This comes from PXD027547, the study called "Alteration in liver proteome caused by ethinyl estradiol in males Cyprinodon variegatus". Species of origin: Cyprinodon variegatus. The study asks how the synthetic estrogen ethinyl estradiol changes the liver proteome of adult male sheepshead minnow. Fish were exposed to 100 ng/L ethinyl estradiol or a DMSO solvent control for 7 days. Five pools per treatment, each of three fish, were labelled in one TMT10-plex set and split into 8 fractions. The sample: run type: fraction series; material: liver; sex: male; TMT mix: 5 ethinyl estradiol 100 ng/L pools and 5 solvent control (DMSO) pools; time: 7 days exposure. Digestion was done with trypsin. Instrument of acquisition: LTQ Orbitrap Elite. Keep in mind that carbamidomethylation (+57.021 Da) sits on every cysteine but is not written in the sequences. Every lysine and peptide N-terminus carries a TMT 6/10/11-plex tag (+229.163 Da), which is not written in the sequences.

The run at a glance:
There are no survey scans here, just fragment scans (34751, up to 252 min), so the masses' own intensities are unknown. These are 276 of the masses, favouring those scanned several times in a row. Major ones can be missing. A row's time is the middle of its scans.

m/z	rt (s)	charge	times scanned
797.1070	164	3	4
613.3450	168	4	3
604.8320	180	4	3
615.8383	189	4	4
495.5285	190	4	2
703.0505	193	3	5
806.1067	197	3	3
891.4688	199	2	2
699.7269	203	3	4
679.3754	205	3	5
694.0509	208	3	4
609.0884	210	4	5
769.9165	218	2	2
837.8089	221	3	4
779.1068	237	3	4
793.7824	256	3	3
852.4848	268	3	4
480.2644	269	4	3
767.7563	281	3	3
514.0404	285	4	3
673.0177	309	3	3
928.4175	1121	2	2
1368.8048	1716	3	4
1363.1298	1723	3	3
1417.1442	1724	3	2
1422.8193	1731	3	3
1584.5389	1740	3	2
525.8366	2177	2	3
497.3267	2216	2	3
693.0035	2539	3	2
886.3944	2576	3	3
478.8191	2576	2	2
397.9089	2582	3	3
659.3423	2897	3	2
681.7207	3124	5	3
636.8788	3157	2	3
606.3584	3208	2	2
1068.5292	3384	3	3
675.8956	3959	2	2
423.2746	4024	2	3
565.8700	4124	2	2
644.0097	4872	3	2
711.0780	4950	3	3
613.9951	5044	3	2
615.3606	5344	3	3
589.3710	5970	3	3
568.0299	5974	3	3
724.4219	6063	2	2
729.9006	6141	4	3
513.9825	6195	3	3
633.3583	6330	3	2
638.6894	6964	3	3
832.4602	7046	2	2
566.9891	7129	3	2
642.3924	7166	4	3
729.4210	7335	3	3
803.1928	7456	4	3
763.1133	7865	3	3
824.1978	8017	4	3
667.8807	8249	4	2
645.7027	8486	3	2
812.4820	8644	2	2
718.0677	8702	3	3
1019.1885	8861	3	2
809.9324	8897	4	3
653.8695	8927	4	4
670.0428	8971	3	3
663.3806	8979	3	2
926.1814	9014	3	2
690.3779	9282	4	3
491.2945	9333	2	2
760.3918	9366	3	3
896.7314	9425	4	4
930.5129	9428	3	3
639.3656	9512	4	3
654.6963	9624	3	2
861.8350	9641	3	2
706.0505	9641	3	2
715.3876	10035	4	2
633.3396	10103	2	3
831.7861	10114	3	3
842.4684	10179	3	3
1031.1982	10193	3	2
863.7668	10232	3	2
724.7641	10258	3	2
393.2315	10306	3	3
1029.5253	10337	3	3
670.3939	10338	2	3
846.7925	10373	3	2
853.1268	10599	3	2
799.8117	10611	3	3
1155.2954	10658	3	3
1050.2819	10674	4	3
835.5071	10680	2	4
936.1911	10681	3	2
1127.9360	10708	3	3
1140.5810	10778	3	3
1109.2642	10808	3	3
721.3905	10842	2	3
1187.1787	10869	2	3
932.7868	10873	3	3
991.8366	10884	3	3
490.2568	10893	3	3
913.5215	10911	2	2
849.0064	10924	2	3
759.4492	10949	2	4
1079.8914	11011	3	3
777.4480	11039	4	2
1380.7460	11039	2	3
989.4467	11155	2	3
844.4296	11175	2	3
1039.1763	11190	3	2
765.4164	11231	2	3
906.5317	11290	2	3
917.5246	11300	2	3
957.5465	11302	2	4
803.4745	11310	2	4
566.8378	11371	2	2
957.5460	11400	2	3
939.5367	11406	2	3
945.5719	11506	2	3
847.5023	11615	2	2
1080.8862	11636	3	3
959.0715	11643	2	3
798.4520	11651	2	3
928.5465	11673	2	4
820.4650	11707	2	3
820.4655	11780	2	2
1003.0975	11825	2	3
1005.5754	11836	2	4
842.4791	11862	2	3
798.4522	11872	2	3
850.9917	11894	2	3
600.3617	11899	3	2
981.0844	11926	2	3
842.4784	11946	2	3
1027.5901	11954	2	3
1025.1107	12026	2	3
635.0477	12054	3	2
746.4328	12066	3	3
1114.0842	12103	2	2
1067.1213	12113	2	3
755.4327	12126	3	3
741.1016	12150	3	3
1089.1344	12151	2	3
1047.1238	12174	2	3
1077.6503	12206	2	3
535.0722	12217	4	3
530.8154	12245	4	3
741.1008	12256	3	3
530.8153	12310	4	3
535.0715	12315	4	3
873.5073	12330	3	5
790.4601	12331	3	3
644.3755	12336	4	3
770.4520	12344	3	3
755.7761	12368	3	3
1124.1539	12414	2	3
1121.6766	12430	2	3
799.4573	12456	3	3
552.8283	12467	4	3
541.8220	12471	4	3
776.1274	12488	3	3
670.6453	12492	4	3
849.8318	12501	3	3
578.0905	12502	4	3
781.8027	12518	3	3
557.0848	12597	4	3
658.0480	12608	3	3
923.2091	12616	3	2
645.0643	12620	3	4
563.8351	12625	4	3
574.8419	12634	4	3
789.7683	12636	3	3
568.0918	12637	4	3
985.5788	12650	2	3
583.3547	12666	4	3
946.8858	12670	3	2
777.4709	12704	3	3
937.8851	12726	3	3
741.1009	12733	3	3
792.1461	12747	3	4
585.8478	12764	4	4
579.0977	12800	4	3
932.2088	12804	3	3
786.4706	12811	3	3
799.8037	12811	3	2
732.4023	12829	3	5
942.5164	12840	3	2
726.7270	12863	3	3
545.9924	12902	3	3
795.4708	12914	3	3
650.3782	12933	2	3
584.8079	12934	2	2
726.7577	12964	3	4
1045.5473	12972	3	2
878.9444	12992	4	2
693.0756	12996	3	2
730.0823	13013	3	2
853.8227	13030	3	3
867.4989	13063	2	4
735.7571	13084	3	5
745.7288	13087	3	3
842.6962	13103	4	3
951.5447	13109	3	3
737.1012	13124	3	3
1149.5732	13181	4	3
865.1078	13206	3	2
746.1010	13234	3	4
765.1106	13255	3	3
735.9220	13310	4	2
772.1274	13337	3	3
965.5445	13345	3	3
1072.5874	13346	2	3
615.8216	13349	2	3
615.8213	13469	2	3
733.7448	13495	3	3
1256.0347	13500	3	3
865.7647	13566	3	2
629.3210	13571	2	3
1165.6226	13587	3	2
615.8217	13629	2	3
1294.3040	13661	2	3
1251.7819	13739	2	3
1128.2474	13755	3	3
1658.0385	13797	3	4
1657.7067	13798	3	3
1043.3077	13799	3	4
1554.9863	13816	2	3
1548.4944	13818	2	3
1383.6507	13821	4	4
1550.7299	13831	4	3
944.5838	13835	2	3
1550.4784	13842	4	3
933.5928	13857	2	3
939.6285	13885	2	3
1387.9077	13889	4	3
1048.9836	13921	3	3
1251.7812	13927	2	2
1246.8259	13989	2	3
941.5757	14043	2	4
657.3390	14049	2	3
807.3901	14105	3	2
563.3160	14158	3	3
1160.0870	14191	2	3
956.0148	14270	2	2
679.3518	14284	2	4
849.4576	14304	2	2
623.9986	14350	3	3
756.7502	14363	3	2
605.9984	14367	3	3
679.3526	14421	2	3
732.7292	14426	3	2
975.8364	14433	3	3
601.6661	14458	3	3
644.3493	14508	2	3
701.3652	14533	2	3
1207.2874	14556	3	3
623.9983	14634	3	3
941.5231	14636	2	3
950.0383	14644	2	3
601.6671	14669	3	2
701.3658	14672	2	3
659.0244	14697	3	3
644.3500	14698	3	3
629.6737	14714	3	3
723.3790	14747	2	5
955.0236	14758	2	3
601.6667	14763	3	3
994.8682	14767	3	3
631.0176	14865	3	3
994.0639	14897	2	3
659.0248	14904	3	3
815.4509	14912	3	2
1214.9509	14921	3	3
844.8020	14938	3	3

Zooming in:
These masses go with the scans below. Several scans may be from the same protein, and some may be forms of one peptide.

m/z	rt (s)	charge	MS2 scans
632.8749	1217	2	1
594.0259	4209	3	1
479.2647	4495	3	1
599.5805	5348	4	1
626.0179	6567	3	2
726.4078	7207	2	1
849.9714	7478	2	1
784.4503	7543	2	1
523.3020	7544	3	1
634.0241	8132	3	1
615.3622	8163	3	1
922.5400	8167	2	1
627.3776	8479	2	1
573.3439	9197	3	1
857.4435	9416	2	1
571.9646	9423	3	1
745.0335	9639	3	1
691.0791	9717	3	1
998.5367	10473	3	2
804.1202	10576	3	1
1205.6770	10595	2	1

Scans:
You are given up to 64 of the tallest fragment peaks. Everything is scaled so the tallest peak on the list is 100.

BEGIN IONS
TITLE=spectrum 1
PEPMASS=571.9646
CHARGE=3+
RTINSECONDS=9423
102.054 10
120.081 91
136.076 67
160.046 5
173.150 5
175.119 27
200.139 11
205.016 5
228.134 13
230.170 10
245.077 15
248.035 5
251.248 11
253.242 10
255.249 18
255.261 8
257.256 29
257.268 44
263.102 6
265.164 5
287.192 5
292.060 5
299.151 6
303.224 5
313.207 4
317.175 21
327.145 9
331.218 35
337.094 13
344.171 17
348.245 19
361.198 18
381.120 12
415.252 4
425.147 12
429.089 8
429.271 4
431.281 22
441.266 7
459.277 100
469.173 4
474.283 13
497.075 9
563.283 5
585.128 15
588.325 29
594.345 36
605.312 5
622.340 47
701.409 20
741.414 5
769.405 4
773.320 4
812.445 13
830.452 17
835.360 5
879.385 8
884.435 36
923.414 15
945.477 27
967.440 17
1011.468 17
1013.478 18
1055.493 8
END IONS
ID: TQYFDELNLWR
Match confidence: high, 99%
Protein: Pentraxin family member (A0A3Q2FKW4)
Identified fragments:
102.05	E immonium
120.08	F immonium
136.08	Y immonium
175.12	y1
200.14	int. LN-CO
228.13	int. LN
230.17	intact tag
245.08	int. DE
263.10	int. FD
303.22	a1
331.22	b1
344.17	y2-NH3
361.20	y2
431.28	a2
441.27	b2-H2O
459.28	b2
474.28	y3
588.33	y4
594.35	a3
605.31	b3-NH3
622.34	b3
701.41	y5
741.41	a4
769.41	b4
812.45	y6-H2O
830.45	y6
884.44	b5
945.48	y7
1013.48	b6

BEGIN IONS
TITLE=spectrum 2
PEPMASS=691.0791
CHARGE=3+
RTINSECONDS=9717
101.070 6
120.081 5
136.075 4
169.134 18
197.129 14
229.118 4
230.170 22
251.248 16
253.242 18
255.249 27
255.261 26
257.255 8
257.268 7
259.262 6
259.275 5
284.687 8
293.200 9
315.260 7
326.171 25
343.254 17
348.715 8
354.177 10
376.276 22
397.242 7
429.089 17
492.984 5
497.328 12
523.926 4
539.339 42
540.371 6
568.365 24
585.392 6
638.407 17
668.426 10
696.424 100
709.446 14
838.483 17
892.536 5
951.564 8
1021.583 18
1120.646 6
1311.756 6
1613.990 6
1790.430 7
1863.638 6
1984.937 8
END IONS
ID: LPGAQPVEVLEAVYK
Match confidence: high, 99%
Protein: E1 ubiquitin-activating enzyme (A0A3Q2E156)
Identified fragments:
101.07	Q immonium
136.08	Y immonium
169.13	int. PV-CO
197.13	int. PV
229.12	int. VE
230.17	intact tag
315.26	a1
326.17	int. PVE
343.25	b1
354.18	int. PGAQ
376.28	y1
497.33	b3
539.34	y2
540.37	a4
568.37	b4
638.41	y3
668.43	a5
696.42	b5
709.45	y4
838.48	y5
951.56	y6
1021.58	b8
1120.65	b9

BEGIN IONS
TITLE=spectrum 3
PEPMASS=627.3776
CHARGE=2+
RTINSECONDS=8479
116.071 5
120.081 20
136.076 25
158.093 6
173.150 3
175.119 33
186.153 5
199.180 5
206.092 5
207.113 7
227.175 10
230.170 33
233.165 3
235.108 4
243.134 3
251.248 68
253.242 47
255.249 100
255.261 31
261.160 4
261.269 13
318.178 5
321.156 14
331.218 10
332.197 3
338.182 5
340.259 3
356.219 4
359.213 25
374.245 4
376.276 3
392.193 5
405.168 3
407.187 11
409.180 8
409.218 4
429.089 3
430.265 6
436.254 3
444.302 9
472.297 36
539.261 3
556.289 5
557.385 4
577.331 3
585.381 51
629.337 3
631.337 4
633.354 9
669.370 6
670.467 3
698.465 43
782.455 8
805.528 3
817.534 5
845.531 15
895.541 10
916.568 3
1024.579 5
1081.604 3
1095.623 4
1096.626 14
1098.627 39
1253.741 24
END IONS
ID: EIILFAYR
Match confidence: high, 99%
Protein: Pentraxin family member (A0A3Q2FKW4)
Identified fragments:
120.08	F immonium
136.08	Y immonium
158.09	y1-NH3
175.12	y1
230.17	intact tag
321.16	y2-NH3
331.22	a1
332.20	int. LFA
338.18	y2
340.26	int. IIL
359.21	b1
374.25	int. ILF
392.19	y3-NH3
409.22	y3
444.30	a2
472.30	b2
539.26	y4-NH3
556.29	y4
557.39	a3
585.38	b3
669.37	y5
670.47	a4
698.47	b4
782.46	y6
817.53	a5
845.53	b5
895.54	y7
916.57	b6
1253.74	precursor

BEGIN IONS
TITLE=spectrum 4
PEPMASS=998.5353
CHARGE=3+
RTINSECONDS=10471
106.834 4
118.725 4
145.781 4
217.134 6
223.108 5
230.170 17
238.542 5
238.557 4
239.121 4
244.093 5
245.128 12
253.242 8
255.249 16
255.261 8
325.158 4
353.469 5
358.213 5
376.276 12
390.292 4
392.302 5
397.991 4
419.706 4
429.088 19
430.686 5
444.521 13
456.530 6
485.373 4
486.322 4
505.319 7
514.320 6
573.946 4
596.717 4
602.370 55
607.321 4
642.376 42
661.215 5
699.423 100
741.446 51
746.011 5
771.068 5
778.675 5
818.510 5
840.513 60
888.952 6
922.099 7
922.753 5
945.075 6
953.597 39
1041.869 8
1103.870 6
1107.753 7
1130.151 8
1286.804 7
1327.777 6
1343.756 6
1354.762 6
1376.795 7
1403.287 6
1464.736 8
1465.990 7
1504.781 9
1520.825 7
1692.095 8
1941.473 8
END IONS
ID: GNIQVVIPFLTESYSSSQDPPEK
Match confidence: fairly high, 90%
Protein: E1 ubiquitin-activating enzyme (A0A3Q2E156)
Identified fragments:
217.13	int. PF-CO
230.17	intact tag
244.09	int. QD
245.13	int. PF
358.21	int. IPF
376.28	y1
486.32	a3
505.32	y2
514.32	b3
602.37	y3
642.38	b4
699.42	y4
741.45	b5
840.51	b6
953.60	b7

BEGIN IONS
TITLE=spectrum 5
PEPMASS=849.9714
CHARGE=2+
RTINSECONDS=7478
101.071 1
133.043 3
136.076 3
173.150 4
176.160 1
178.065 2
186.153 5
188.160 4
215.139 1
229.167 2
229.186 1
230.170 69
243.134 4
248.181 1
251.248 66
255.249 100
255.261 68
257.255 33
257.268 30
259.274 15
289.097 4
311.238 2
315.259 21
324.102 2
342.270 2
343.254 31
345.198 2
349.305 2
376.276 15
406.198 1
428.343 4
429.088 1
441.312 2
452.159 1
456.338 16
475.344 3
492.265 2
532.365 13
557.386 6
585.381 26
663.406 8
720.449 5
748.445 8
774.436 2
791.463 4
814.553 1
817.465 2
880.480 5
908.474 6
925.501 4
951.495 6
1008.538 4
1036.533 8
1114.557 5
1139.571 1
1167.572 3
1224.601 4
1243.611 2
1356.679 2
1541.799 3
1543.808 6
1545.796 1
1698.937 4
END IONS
ID: LLEYCQMGVK
Match confidence: high, 99%
Protein: Cytosolic 10-formyltetrahydrofolate dehydrogenase-like (A0A3Q2CQS0)
Identified fragments:
101.07	Q immonium
133.04	C(cam) immonium
136.08	Y immonium
230.17	intact tag
315.26	a1
343.25	b1
376.28	y1
406.20	int. LEY
428.34	a2
452.16	int. YCQ
456.34	b2
475.34	y2
532.37	y3
557.39	a3
585.38	b3
663.41	y4
720.45	a4
748.45	b4
774.44	y5-NH3
791.46	y5
880.48	a5
908.47	b5
951.50	y6
1008.54	a6
1036.53	b6
1114.56	y7
1167.57	b7
1224.60	b8
1243.61	y8
1356.68	y9
1698.94	precursor

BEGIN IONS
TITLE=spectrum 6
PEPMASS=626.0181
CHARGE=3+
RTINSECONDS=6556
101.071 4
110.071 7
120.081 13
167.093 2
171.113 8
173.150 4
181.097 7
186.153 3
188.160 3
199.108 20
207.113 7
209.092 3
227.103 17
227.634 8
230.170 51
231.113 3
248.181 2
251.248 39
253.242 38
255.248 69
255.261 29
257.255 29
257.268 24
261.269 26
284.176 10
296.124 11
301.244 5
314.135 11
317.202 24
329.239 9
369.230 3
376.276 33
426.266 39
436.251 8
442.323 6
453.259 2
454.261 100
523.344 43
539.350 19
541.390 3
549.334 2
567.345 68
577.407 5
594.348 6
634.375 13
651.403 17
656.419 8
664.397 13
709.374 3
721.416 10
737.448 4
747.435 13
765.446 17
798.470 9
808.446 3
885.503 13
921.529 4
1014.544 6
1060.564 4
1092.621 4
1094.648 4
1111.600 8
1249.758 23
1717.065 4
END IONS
ID: SHLPTPESFQFK
Match confidence: high, 99%
Protein: E1 ubiquitin-activating enzyme (A0A3Q2E156)
Identified fragments:
101.07	Q immonium
110.07	H immonium
120.08	F immonium
171.11	int. PT-CO
181.10	int. PT-H2O
199.11	int. PT
209.09	int. PE-H2O
227.10	int. PE
227.63	b2++
230.17	intact tag
284.18	b3++
296.12	int. PES-H2O
314.14	int. PES
317.20	b1
376.28	y1
426.27	a2
436.25	b2-H2O
454.26	b2
523.34	y2
539.35	a3
549.33	b3-H2O
567.35	b3
634.38	y3-NH3
651.40	y3
664.40	b4
737.45	a5
747.44	b5-H2O
765.45	b5
798.47	y4
885.50	y5
1014.54	y6
1060.56	b8-H2O
1111.60	y7

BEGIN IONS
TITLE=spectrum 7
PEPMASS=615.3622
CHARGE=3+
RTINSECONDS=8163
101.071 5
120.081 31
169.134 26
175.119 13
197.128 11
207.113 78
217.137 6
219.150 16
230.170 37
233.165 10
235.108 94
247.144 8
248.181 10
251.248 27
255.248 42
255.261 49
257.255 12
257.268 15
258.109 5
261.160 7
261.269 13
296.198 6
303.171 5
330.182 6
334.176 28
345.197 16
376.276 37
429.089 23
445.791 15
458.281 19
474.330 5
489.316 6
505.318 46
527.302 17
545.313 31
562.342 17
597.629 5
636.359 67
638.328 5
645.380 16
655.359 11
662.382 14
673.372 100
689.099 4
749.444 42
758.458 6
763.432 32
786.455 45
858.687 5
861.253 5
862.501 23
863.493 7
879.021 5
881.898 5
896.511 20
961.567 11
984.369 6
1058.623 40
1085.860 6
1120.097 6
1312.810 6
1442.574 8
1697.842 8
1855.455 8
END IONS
ID: DLSQLPVVTSSTIVR
Match confidence: high, 99%
Protein: SEC24 homolog A, COPII coat complex component (A0A3Q2DK76)
Identified fragments:
101.07	Q immonium
175.12	y1
230.17	intact tag
296.20	int. PVV
345.20	b1
458.28	b2
527.30	b3-H2O
545.31	b3
645.38	a4
655.36	b4-H2O
662.38	y6
673.37	b4
758.46	a5
763.43	y7
786.46	b5
862.50	y8
961.57	y9
1058.62	y10

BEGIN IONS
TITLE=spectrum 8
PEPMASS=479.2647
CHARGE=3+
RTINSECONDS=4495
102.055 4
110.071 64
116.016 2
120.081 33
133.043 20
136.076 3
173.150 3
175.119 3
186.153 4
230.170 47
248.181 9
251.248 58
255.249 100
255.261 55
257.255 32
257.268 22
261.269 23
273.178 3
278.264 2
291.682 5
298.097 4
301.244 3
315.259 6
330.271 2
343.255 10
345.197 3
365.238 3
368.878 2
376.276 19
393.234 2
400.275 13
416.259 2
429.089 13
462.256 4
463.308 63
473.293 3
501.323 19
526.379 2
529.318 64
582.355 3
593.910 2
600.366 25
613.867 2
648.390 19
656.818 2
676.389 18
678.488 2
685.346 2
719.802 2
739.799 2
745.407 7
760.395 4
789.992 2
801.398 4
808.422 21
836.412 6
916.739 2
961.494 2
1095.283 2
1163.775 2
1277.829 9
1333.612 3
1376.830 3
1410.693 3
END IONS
ID: LGEFCHSK
Match confidence: high, 99%
Protein: E1 ubiquitin-activating enzyme (A0A3Q2E156)
Identified fragments:
102.06	E immonium
110.07	H immonium
120.08	F immonium
133.04	C(cam) immonium
230.17	intact tag
291.68	y3-H2O++
315.26	a1
343.26	b1
376.28	y1
400.28	b2
463.31	y2
501.32	a3
529.32	b3
582.36	y3-H2O
600.37	y3
648.39	a4
676.39	b4
760.40	y4
808.42	a5
836.41	b5

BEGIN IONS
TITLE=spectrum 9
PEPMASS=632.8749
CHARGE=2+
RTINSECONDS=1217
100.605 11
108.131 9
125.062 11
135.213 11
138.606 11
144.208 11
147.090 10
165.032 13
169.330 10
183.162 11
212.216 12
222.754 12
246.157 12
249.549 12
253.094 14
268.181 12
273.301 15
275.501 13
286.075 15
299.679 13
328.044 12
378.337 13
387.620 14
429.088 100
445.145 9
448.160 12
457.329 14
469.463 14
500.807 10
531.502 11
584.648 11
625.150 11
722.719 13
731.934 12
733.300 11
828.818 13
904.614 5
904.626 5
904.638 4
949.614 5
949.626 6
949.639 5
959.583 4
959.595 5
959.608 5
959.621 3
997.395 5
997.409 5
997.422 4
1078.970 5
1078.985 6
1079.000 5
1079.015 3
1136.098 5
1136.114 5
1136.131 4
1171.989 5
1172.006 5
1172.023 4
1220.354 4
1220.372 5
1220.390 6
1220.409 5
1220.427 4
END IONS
ID: no peptide assigned

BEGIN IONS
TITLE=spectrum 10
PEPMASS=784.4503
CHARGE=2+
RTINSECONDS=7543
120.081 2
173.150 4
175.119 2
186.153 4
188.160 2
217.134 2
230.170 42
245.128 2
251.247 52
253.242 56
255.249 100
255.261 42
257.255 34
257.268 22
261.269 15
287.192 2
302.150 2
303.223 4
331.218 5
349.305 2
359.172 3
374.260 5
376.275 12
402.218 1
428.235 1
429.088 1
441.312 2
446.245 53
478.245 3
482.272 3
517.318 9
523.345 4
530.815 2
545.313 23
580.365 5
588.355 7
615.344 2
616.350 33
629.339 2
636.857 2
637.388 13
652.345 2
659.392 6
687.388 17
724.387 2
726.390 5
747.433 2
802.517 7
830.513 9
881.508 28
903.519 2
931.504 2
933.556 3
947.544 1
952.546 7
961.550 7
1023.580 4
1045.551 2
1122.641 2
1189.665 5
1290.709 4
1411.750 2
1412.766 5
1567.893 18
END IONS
ID: TDVAAPFGGFK
Match confidence: high, 99%
Protein: Cytosolic 10-formyltetrahydrofolate dehydrogenase-like (A0A3Q2CQS0)
Identified fragments:
120.08	F immonium
230.17	intact tag
302.15	int. PFG
303.22	a1
331.22	b1
359.17	int. PFGG
376.28	y1
428.24	b2-H2O
446.25	b2
517.32	a3
523.35	y2
545.31	b3
580.37	y3
588.36	a4
616.35	b4
637.39	y4
659.39	a5
687.39	b5
881.51	y6
903.52	a7
931.50	b7
952.55	y7
1023.58	y8
1045.55	b9
1122.64	y9
1567.89	precursor

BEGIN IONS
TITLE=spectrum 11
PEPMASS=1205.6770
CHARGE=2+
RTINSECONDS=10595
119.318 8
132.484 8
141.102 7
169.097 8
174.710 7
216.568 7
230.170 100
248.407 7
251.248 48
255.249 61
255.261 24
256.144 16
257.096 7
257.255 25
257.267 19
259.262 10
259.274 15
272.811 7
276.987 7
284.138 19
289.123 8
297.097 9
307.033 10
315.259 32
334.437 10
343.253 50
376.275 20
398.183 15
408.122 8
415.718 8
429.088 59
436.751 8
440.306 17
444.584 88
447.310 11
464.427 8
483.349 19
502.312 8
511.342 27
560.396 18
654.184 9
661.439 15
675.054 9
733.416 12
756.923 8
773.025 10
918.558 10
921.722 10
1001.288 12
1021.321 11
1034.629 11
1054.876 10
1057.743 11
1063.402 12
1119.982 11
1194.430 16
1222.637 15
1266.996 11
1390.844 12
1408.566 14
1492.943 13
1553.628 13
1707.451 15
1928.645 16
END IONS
ID: LPAPWNQADGDELLTLAK
Match confidence: fairly high, 90%
Protein: E1 ubiquitin-activating enzyme (A0A3Q2E156)
Identified fragments:
230.17	intact tag
315.26	a1
343.25	b1
376.28	y1
440.31	b2
447.31	y2
483.35	a3
511.34	b3
560.40	y3
661.44	y4
1222.64	b9

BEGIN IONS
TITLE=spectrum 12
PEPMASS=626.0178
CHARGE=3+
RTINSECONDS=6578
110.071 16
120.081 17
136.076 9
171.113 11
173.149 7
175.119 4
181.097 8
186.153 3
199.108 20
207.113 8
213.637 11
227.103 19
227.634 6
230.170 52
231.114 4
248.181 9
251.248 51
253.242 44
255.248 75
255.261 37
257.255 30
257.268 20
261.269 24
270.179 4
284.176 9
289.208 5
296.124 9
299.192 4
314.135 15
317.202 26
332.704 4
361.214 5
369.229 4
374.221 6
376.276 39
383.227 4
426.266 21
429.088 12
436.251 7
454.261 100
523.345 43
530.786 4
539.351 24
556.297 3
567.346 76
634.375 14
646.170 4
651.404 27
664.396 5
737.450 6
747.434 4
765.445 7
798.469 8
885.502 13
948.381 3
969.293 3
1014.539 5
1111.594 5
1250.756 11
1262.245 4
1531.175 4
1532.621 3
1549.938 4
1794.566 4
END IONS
Same precursor as scan 6 and at about the same time. The peaks in common include that scan's b5, y1, y2, y3, y4, y5, y6 and y7.
ID: SHLPTPESFQFK
Match confidence: high, 99%
Protein: E1 ubiquitin-activating enzyme (A0A3Q2E156)
Identified fragments:
110.07	H immonium
120.08	F immonium
171.11	int. PT-CO
181.10	int. PT-H2O
199.11	int. PT
227.10	int. PE
227.63	b2++
230.17	intact tag
284.18	b3++
289.21	a1
296.12	int. PES-H2O
314.14	int. PES
317.20	b1
332.70	b4++
374.22	b5-H2O++
376.28	y1
383.23	b5++
426.27	a2
436.25	b2-H2O
454.26	b2
523.35	y2
530.79	b8-H2O++
539.35	a3
556.30	y7++
567.35	b3
634.38	y3-NH3
651.40	y3
664.40	b4
737.45	a5
747.43	b5-H2O
765.45	b5
798.47	y4
885.50	y5
1014.54	y6
1111.59	y7

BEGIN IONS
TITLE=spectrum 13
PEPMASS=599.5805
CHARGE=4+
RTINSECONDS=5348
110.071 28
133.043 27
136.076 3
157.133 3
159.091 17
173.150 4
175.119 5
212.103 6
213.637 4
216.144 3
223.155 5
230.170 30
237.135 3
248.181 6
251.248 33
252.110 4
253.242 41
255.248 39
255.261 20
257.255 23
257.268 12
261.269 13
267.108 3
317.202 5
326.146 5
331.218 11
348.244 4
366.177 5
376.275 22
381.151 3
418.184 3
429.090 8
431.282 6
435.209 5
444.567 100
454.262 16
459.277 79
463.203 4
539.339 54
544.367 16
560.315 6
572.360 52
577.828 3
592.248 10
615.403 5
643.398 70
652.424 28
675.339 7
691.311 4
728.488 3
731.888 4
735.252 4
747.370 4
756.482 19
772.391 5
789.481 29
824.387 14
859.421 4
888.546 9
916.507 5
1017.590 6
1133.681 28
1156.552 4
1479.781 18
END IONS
ID: TQIALCPNNHEVHIYK
Match confidence: high, 99%
Protein: Actin-related protein 2/3 complex subunit (A0A3Q2G6Y7)
Identified fragments:
110.07	H immonium
133.04	C(cam) immonium
136.08	Y immonium
212.10	int. PN
230.17	intact tag
237.14	int. VH
252.11	int. NH
267.11	int. HE
326.15	int. PNN
331.22	b1
366.18	int. HEV
376.28	y1
381.15	int. NHE
431.28	a2
459.28	b2
463.20	int. PNNH
539.34	y2
544.37	a3
572.36	b3
577.83	y7++
592.25	int. PNNHE
615.40	a4
643.40	b4
652.42	y3
691.31	int. PNNHEV
728.49	a5
731.89	y10-NH3++
756.48	b5
789.48	y4
888.55	y5
916.51	b6
1017.59	y6
1479.78	y10

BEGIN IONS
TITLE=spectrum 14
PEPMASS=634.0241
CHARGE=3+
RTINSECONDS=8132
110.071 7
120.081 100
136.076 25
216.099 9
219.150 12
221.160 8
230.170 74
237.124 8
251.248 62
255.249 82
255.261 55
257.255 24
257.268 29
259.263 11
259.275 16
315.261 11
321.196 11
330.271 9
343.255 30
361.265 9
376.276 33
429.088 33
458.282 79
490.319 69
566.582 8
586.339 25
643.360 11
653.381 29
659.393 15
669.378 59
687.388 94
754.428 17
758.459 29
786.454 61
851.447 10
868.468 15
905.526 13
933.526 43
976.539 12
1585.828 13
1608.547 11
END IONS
ID: LN[+0.9840]AGTVFVNTYNK
Match confidence: high, 99%
Protein: Cytosolic 10-formyltetrahydrofolate dehydrogenase-like (A0A3Q2CQS0)
Identified fragments:
120.08	F immonium
136.08	Y immonium
216.10	int. NT
230.17	intact tag
315.26	a1
343.26	b1
376.28	y1
458.28	b2
490.32	y2
586.34	b4
653.38	y3
659.39	a5
669.38	b5-H2O
687.39	b5
754.43	y4
758.46	a6
786.45	b6
851.45	y5-NH3
868.47	y5
905.53	a7
933.53	b7

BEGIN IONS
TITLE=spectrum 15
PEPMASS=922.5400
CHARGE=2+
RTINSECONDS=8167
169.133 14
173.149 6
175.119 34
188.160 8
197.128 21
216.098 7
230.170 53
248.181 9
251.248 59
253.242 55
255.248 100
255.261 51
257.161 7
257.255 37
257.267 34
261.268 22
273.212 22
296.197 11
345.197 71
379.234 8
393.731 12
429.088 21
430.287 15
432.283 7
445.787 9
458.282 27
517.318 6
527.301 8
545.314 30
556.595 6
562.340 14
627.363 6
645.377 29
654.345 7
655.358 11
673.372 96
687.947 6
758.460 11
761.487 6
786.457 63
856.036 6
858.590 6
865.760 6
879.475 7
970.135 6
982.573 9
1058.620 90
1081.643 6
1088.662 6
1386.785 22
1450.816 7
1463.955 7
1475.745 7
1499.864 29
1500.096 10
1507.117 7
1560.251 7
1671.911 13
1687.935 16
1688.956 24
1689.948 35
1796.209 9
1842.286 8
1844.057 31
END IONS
The same neutral mass as scan 7, at another charge and at about the same time. The peaks in common include that scan's b1, b2, b3, b4, b5, y1 and y10.
ID: DLSQLPVVTSSTIVR
Match confidence: high, 99%
Protein: SEC24 homolog A, COPII coat complex component (A0A3Q2DK76)
Identified fragments:
175.12	y1
230.17	intact tag
257.16	y2-NH3
296.20	int. PVV
345.20	b1
430.29	a2
458.28	b2
517.32	a3
527.30	b3-H2O
545.31	b3
645.38	a4
655.36	b4-H2O
673.37	b4
758.46	a5
786.46	b5
982.57	b7
1058.62	y10
1081.64	b8
1386.79	y13

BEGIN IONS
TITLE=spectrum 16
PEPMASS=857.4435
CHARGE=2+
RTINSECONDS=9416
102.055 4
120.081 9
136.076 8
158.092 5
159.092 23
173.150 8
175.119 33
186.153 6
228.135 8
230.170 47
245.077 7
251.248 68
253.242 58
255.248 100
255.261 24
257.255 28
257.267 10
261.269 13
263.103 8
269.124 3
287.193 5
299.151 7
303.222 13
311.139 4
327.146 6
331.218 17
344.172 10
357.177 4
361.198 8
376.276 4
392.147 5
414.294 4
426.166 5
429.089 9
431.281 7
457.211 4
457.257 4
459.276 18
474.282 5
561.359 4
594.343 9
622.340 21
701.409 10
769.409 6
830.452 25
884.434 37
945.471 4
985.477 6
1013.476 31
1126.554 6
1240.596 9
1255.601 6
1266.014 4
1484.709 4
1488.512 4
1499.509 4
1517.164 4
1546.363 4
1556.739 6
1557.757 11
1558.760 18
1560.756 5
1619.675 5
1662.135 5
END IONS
The same neutral mass as scan 1, at another charge and at about the same time. Shared peaks include that scan's b5, b6, y1, y2, y3, y5, y6 and y7.
ID: TQYFDELNLWR
Match confidence: high, 99%
Protein: Pentraxin family member (A0A3Q2FKW4)
Identified fragments:
102.06	E immonium
120.08	F immonium
136.08	Y immonium
158.09	y1-NH3
159.09	W immonium
175.12	y1
230.17	intact tag
303.22	a1
331.22	b1
344.17	y2-NH3
357.18	int. ELN
361.20	y2
392.15	int. FDE
426.17	int. YFD
431.28	a2
457.26	y3-NH3
459.28	b2
474.28	y3
594.34	a3
622.34	b3
701.41	y5
769.41	b4
830.45	y6
884.43	b5
945.47	y7
985.48	a6
1013.48	b6
1126.55	b7
1240.60	b8
1255.60	y9

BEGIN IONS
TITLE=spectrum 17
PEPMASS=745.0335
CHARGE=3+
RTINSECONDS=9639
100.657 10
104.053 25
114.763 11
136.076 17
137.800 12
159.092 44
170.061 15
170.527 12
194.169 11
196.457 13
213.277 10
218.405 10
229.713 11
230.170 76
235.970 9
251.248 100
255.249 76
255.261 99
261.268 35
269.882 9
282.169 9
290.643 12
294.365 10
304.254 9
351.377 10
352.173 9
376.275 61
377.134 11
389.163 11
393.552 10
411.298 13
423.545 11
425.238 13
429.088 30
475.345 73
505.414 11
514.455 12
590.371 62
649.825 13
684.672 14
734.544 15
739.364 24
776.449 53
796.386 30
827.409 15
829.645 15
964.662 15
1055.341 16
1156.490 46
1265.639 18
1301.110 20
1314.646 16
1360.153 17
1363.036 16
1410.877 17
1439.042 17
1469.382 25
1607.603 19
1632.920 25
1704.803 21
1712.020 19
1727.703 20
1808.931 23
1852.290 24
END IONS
ID: FCTTGMDGGMGIWDVK
Match confidence: fairly high, 90%
Protein: Actin-related protein 2/3 complex subunit (A0A3Q2G6Y7)
Identified fragments:
104.05	M immonium
159.09	W immonium
230.17	intact tag
376.28	y1
475.35	y2
590.37	y3
739.36	b4
776.45	y4
796.39	b5
1156.49	b9

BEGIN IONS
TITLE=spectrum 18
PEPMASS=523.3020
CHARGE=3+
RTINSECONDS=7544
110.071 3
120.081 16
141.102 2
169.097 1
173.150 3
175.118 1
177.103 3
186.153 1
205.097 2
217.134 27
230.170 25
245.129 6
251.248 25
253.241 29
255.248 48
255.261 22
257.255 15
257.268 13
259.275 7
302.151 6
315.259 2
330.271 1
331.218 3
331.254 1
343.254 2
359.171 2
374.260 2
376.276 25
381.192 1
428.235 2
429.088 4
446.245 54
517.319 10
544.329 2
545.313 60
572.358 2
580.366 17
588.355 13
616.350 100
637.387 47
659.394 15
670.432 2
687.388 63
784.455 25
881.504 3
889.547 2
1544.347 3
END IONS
Same neutral mass as scan 10, in a different charge state and at about the same time. Recurring here: that scan's b2, b3, b4, b5, y1, y3, y4 and y6.
ID: TDVAAPFGGFK
Match confidence: high, 99%
Protein: Cytosolic 10-formyltetrahydrofolate dehydrogenase-like (A0A3Q2CQS0)
Identified fragments:
120.08	F immonium
141.10	int. AP-CO
169.10	int. AP
177.10	int. FG-CO
205.10	int. FG
217.13	int. PF-CO
230.17	intact tag
245.13	int. PF
302.15	int. PFG
331.22	b1
359.17	int. PFGG
376.28	y1
428.24	b2-H2O
446.25	b2
517.32	a3
545.31	b3
580.37	y3
588.36	a4
616.35	b4
637.39	y4
659.39	a5
687.39	b5
881.50	y6

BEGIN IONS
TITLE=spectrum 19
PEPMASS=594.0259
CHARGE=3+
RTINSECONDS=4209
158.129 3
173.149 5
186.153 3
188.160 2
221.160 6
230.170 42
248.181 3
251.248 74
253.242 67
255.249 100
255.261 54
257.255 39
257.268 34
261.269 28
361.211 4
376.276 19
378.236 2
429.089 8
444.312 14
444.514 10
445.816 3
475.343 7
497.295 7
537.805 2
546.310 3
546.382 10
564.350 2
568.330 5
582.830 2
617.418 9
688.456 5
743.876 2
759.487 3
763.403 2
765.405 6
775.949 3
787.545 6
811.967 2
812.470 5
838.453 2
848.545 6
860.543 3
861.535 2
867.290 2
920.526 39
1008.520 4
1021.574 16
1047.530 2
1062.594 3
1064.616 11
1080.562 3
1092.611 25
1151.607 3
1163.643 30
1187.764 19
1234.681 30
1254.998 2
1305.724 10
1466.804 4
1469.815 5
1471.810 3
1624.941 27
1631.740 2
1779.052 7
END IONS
ID: MKSDTAAAAVK
Match confidence: high, 99%
Protein: E1 ubiquitin-activating enzyme (A0A3Q2E156)
Identified fragments:
230.17	intact tag
361.21	b1
376.28	y1
475.34	y2
537.81	b6-H2O++
546.38	y3
617.42	y4
688.46	y5
759.49	y6
860.54	y7
920.53	b4
1021.57	b5
1062.59	y9
1064.62	a6
1092.61	b6
1163.64	b7
1234.68	b8
1305.72	b9

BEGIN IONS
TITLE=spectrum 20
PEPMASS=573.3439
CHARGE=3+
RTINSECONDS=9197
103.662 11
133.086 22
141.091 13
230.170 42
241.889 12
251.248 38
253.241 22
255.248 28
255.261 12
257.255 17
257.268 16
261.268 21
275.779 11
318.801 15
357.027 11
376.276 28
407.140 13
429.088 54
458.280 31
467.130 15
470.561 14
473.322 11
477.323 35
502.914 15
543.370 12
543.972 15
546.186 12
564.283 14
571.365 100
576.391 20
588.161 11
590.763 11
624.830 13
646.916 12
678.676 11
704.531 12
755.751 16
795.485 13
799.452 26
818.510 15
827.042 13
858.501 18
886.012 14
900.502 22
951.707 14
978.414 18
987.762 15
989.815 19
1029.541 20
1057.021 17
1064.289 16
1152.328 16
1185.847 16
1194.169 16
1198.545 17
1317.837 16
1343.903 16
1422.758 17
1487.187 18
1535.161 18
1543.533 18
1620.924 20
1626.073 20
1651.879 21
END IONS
ID: LDLPMTEIVTK
Match confidence: high, 99%
Protein: E1 ubiquitin-activating enzyme (A0A3Q2E156)
Identified fragments:
230.17	intact tag
376.28	y1
458.28	b2
477.32	y2
543.37	a3
571.37	b3
576.39	y3
799.45	b5
818.51	y5
900.50	b6
1029.54	b7

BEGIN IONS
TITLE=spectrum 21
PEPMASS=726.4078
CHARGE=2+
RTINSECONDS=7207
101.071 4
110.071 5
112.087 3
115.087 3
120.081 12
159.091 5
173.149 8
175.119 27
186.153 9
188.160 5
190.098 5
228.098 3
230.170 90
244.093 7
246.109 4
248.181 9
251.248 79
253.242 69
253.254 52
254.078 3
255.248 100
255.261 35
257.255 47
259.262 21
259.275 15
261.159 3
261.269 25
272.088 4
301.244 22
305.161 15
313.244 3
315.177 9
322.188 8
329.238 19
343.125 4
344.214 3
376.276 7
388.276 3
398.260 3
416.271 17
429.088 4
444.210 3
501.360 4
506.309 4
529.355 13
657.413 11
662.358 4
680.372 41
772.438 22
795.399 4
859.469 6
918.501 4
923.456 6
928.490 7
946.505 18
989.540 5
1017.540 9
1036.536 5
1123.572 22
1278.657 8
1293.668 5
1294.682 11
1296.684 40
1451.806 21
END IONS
ID: VSLQDSSAIFR
Match confidence: high, 99%
Protein: Collagen alpha-2(VI) chain (A0A3Q2EA41)
Identified fragments:
101.07	Q immonium
112.09	R-NH3 immonium
120.08	F immonium
175.12	y1
228.10	int. SSA-H2O
230.17	intact tag
246.11	int. SSA
301.24	a1
305.16	y2-NH3
322.19	y2
329.24	b1
388.28	a2
398.26	b2-H2O
416.27	b2
444.21	int. SLQD
501.36	a3
506.31	y4
529.36	b3
657.41	b4
662.36	y6-H2O
680.37	y6
772.44	b5
795.40	y7
859.47	b6
923.46	y8
928.49	b7-H2O
946.51	b7
989.54	a8
1017.54	b8
1036.54	y9
1123.57	y10
1451.81	precursor

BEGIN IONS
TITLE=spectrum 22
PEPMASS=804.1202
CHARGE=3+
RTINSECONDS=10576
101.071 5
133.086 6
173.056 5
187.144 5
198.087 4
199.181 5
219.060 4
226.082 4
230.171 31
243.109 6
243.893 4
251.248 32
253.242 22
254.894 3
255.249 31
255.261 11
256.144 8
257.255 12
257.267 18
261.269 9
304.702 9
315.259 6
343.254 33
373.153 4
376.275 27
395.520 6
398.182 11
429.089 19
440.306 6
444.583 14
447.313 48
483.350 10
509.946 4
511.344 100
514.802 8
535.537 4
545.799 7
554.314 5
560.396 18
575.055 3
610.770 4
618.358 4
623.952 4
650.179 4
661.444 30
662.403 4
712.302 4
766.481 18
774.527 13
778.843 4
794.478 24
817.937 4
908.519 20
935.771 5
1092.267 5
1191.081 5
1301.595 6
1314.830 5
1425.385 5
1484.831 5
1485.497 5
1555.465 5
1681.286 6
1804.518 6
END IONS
The same neutral mass as scan 11, in a different charge state and at about the same time. Shared peaks include that scan's b1, b2, b3, y1, y2, y3 and y4.
ID: LPAPWNQADGDELLTLAK
Match confidence: high, 99%
Protein: E1 ubiquitin-activating enzyme (A0A3Q2E156)
Identified fragments:
101.07	Q immonium
173.06	int. DG
230.17	intact tag
243.11	int. NQ
315.26	a1
343.25	b1
376.28	y1
398.18	int. PWN
440.31	b2
447.31	y2
483.35	a3
511.34	b3
560.40	y3
661.44	y4
712.30	int. PWNQAD
766.48	a5
774.53	y5
794.48	b5
908.52	b6

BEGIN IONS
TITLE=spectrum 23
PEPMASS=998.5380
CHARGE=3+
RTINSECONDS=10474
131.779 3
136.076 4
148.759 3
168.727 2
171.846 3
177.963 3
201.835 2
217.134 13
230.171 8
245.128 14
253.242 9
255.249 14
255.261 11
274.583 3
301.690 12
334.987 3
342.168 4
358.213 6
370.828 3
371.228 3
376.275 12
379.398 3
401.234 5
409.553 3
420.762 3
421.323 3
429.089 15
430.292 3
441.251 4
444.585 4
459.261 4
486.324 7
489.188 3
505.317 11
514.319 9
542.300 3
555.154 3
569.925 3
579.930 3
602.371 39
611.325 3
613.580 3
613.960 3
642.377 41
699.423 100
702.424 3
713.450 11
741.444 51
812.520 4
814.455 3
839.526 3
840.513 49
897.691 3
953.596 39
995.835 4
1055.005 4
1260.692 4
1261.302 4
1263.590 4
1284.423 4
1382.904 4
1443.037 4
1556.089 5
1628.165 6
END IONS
Same precursor as scan 4 and at about the same time. Recurring here: that scan's b4, b5, b6, b7, y1, y2, y3 and y4.
ID: GNIQVVIPFLTESYSSSQDPPEK
Match confidence: high, 99%
Protein: E1 ubiquitin-activating enzyme (A0A3Q2E156)
Identified fragments:
136.08	Y immonium
217.13	int. PF-CO
230.17	intact tag
245.13	int. PF
301.69	y3++
358.21	int. IPF
376.28	y1
401.23	b2
459.26	int. PFLT
486.32	a3
505.32	y2
514.32	b3
602.37	y3
642.38	b4
699.42	y4
713.45	a5
741.44	b5
812.52	a6
814.46	y5
840.51	b6
953.60	b7

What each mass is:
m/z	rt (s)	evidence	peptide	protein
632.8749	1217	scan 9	unlabelled	-
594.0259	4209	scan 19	MKSDTAAAAVK	E1 ubiquitin-activating enzyme (A0A3Q2E156)
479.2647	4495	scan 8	LGEFCHSK	E1 ubiquitin-activating enzyme (A0A3Q2E156)
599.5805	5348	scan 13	TQIALCPNNHEVHIYK	Actin-related protein 2/3 complex subunit (A0A3Q2G6Y7)
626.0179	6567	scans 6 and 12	SHLPTPESFQFK	E1 ubiquitin-activating enzyme (A0A3Q2E156)
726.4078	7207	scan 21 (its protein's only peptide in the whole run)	VSLQDSSAIFR	Collagen alpha-2(VI) chain (A0A3Q2EA41) (rests on one peptide)
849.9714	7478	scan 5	LLEYCQMGVK	Cytosolic 10-formyltetrahydrofolate dehydrogenase-like (A0A3Q2CQS0)
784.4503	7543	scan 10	TDVAAPFGGFK	Cytosolic 10-formyltetrahydrofolate dehydrogenase-like (A0A3Q2CQS0)
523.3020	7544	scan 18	TDVAAPFGGFK	Cytosolic 10-formyltetrahydrofolate dehydrogenase-like (A0A3Q2CQS0)
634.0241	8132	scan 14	LN[+0.9840]AGTVFVNTYNK	Cytosolic 10-formyltetrahydrofolate dehydrogenase-like (A0A3Q2CQS0)
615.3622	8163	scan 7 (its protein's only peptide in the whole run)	DLSQLPVVTSSTIVR	SEC24 homolog A, COPII coat complex component (A0A3Q2DK76) (rests on one peptide)
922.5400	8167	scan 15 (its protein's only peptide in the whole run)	DLSQLPVVTSSTIVR	SEC24 homolog A, COPII coat complex component (A0A3Q2DK76) (rests on one peptide)
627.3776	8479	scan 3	EIILFAYR	Pentraxin family member (A0A3Q2FKW4)
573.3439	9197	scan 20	LDLPMTEIVTK	E1 ubiquitin-activating enzyme (A0A3Q2E156)
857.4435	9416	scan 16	TQYFDELNLWR	Pentraxin family member (A0A3Q2FKW4)
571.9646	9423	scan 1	TQYFDELNLWR	Pentraxin family member (A0A3Q2FKW4)
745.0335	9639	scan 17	FCTTGMDGGMGIWDVK	Actin-related protein 2/3 complex subunit (A0A3Q2G6Y7)
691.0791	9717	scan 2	LPGAQPVEVLEAVYK	E1 ubiquitin-activating enzyme (A0A3Q2E156)
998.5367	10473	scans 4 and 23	GNIQVVIPFLTESYSSSQDPPEK	E1 ubiquitin-activating enzyme (A0A3Q2E156)
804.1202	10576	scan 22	LPAPWNQADGDELLTLAK	E1 ubiquitin-activating enzyme (A0A3Q2E156)
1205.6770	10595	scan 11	LPAPWNQADGDELLTLAK	E1 ubiquitin-activating enzyme (A0A3Q2E156)

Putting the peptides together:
- Scans 1, 3 and 16: 2 peptides of Pentraxin family member (A0A3Q2FKW4). These scans cover residues 78-96 of its 235 residues.
- Scans 2, 4, 6, 8, 11, 12, 19, 20, 22 and 23: 7 peptides of E1 ubiquitin-activating enzyme (A0A3Q2E156). These scans cover residues 175-182, 346-363, 527-537, 605-627, 679-693, 831-842 and 1010-1020 of its 1057 residues.
- Scans 5, 10, 14 and 18: 3 peptides of Cytosolic 10-formyltetrahydrofolate dehydrogenase-like (A0A3Q2CQS0). These scans cover residues 25-34 and 120-143 of its 169 residues.
- Scans 13 and 17: 2 peptides of Actin-related protein 2/3 complex subunit (A0A3Q2G6Y7). These scans cover residues 21-36 and 351-366 of its 378 residues.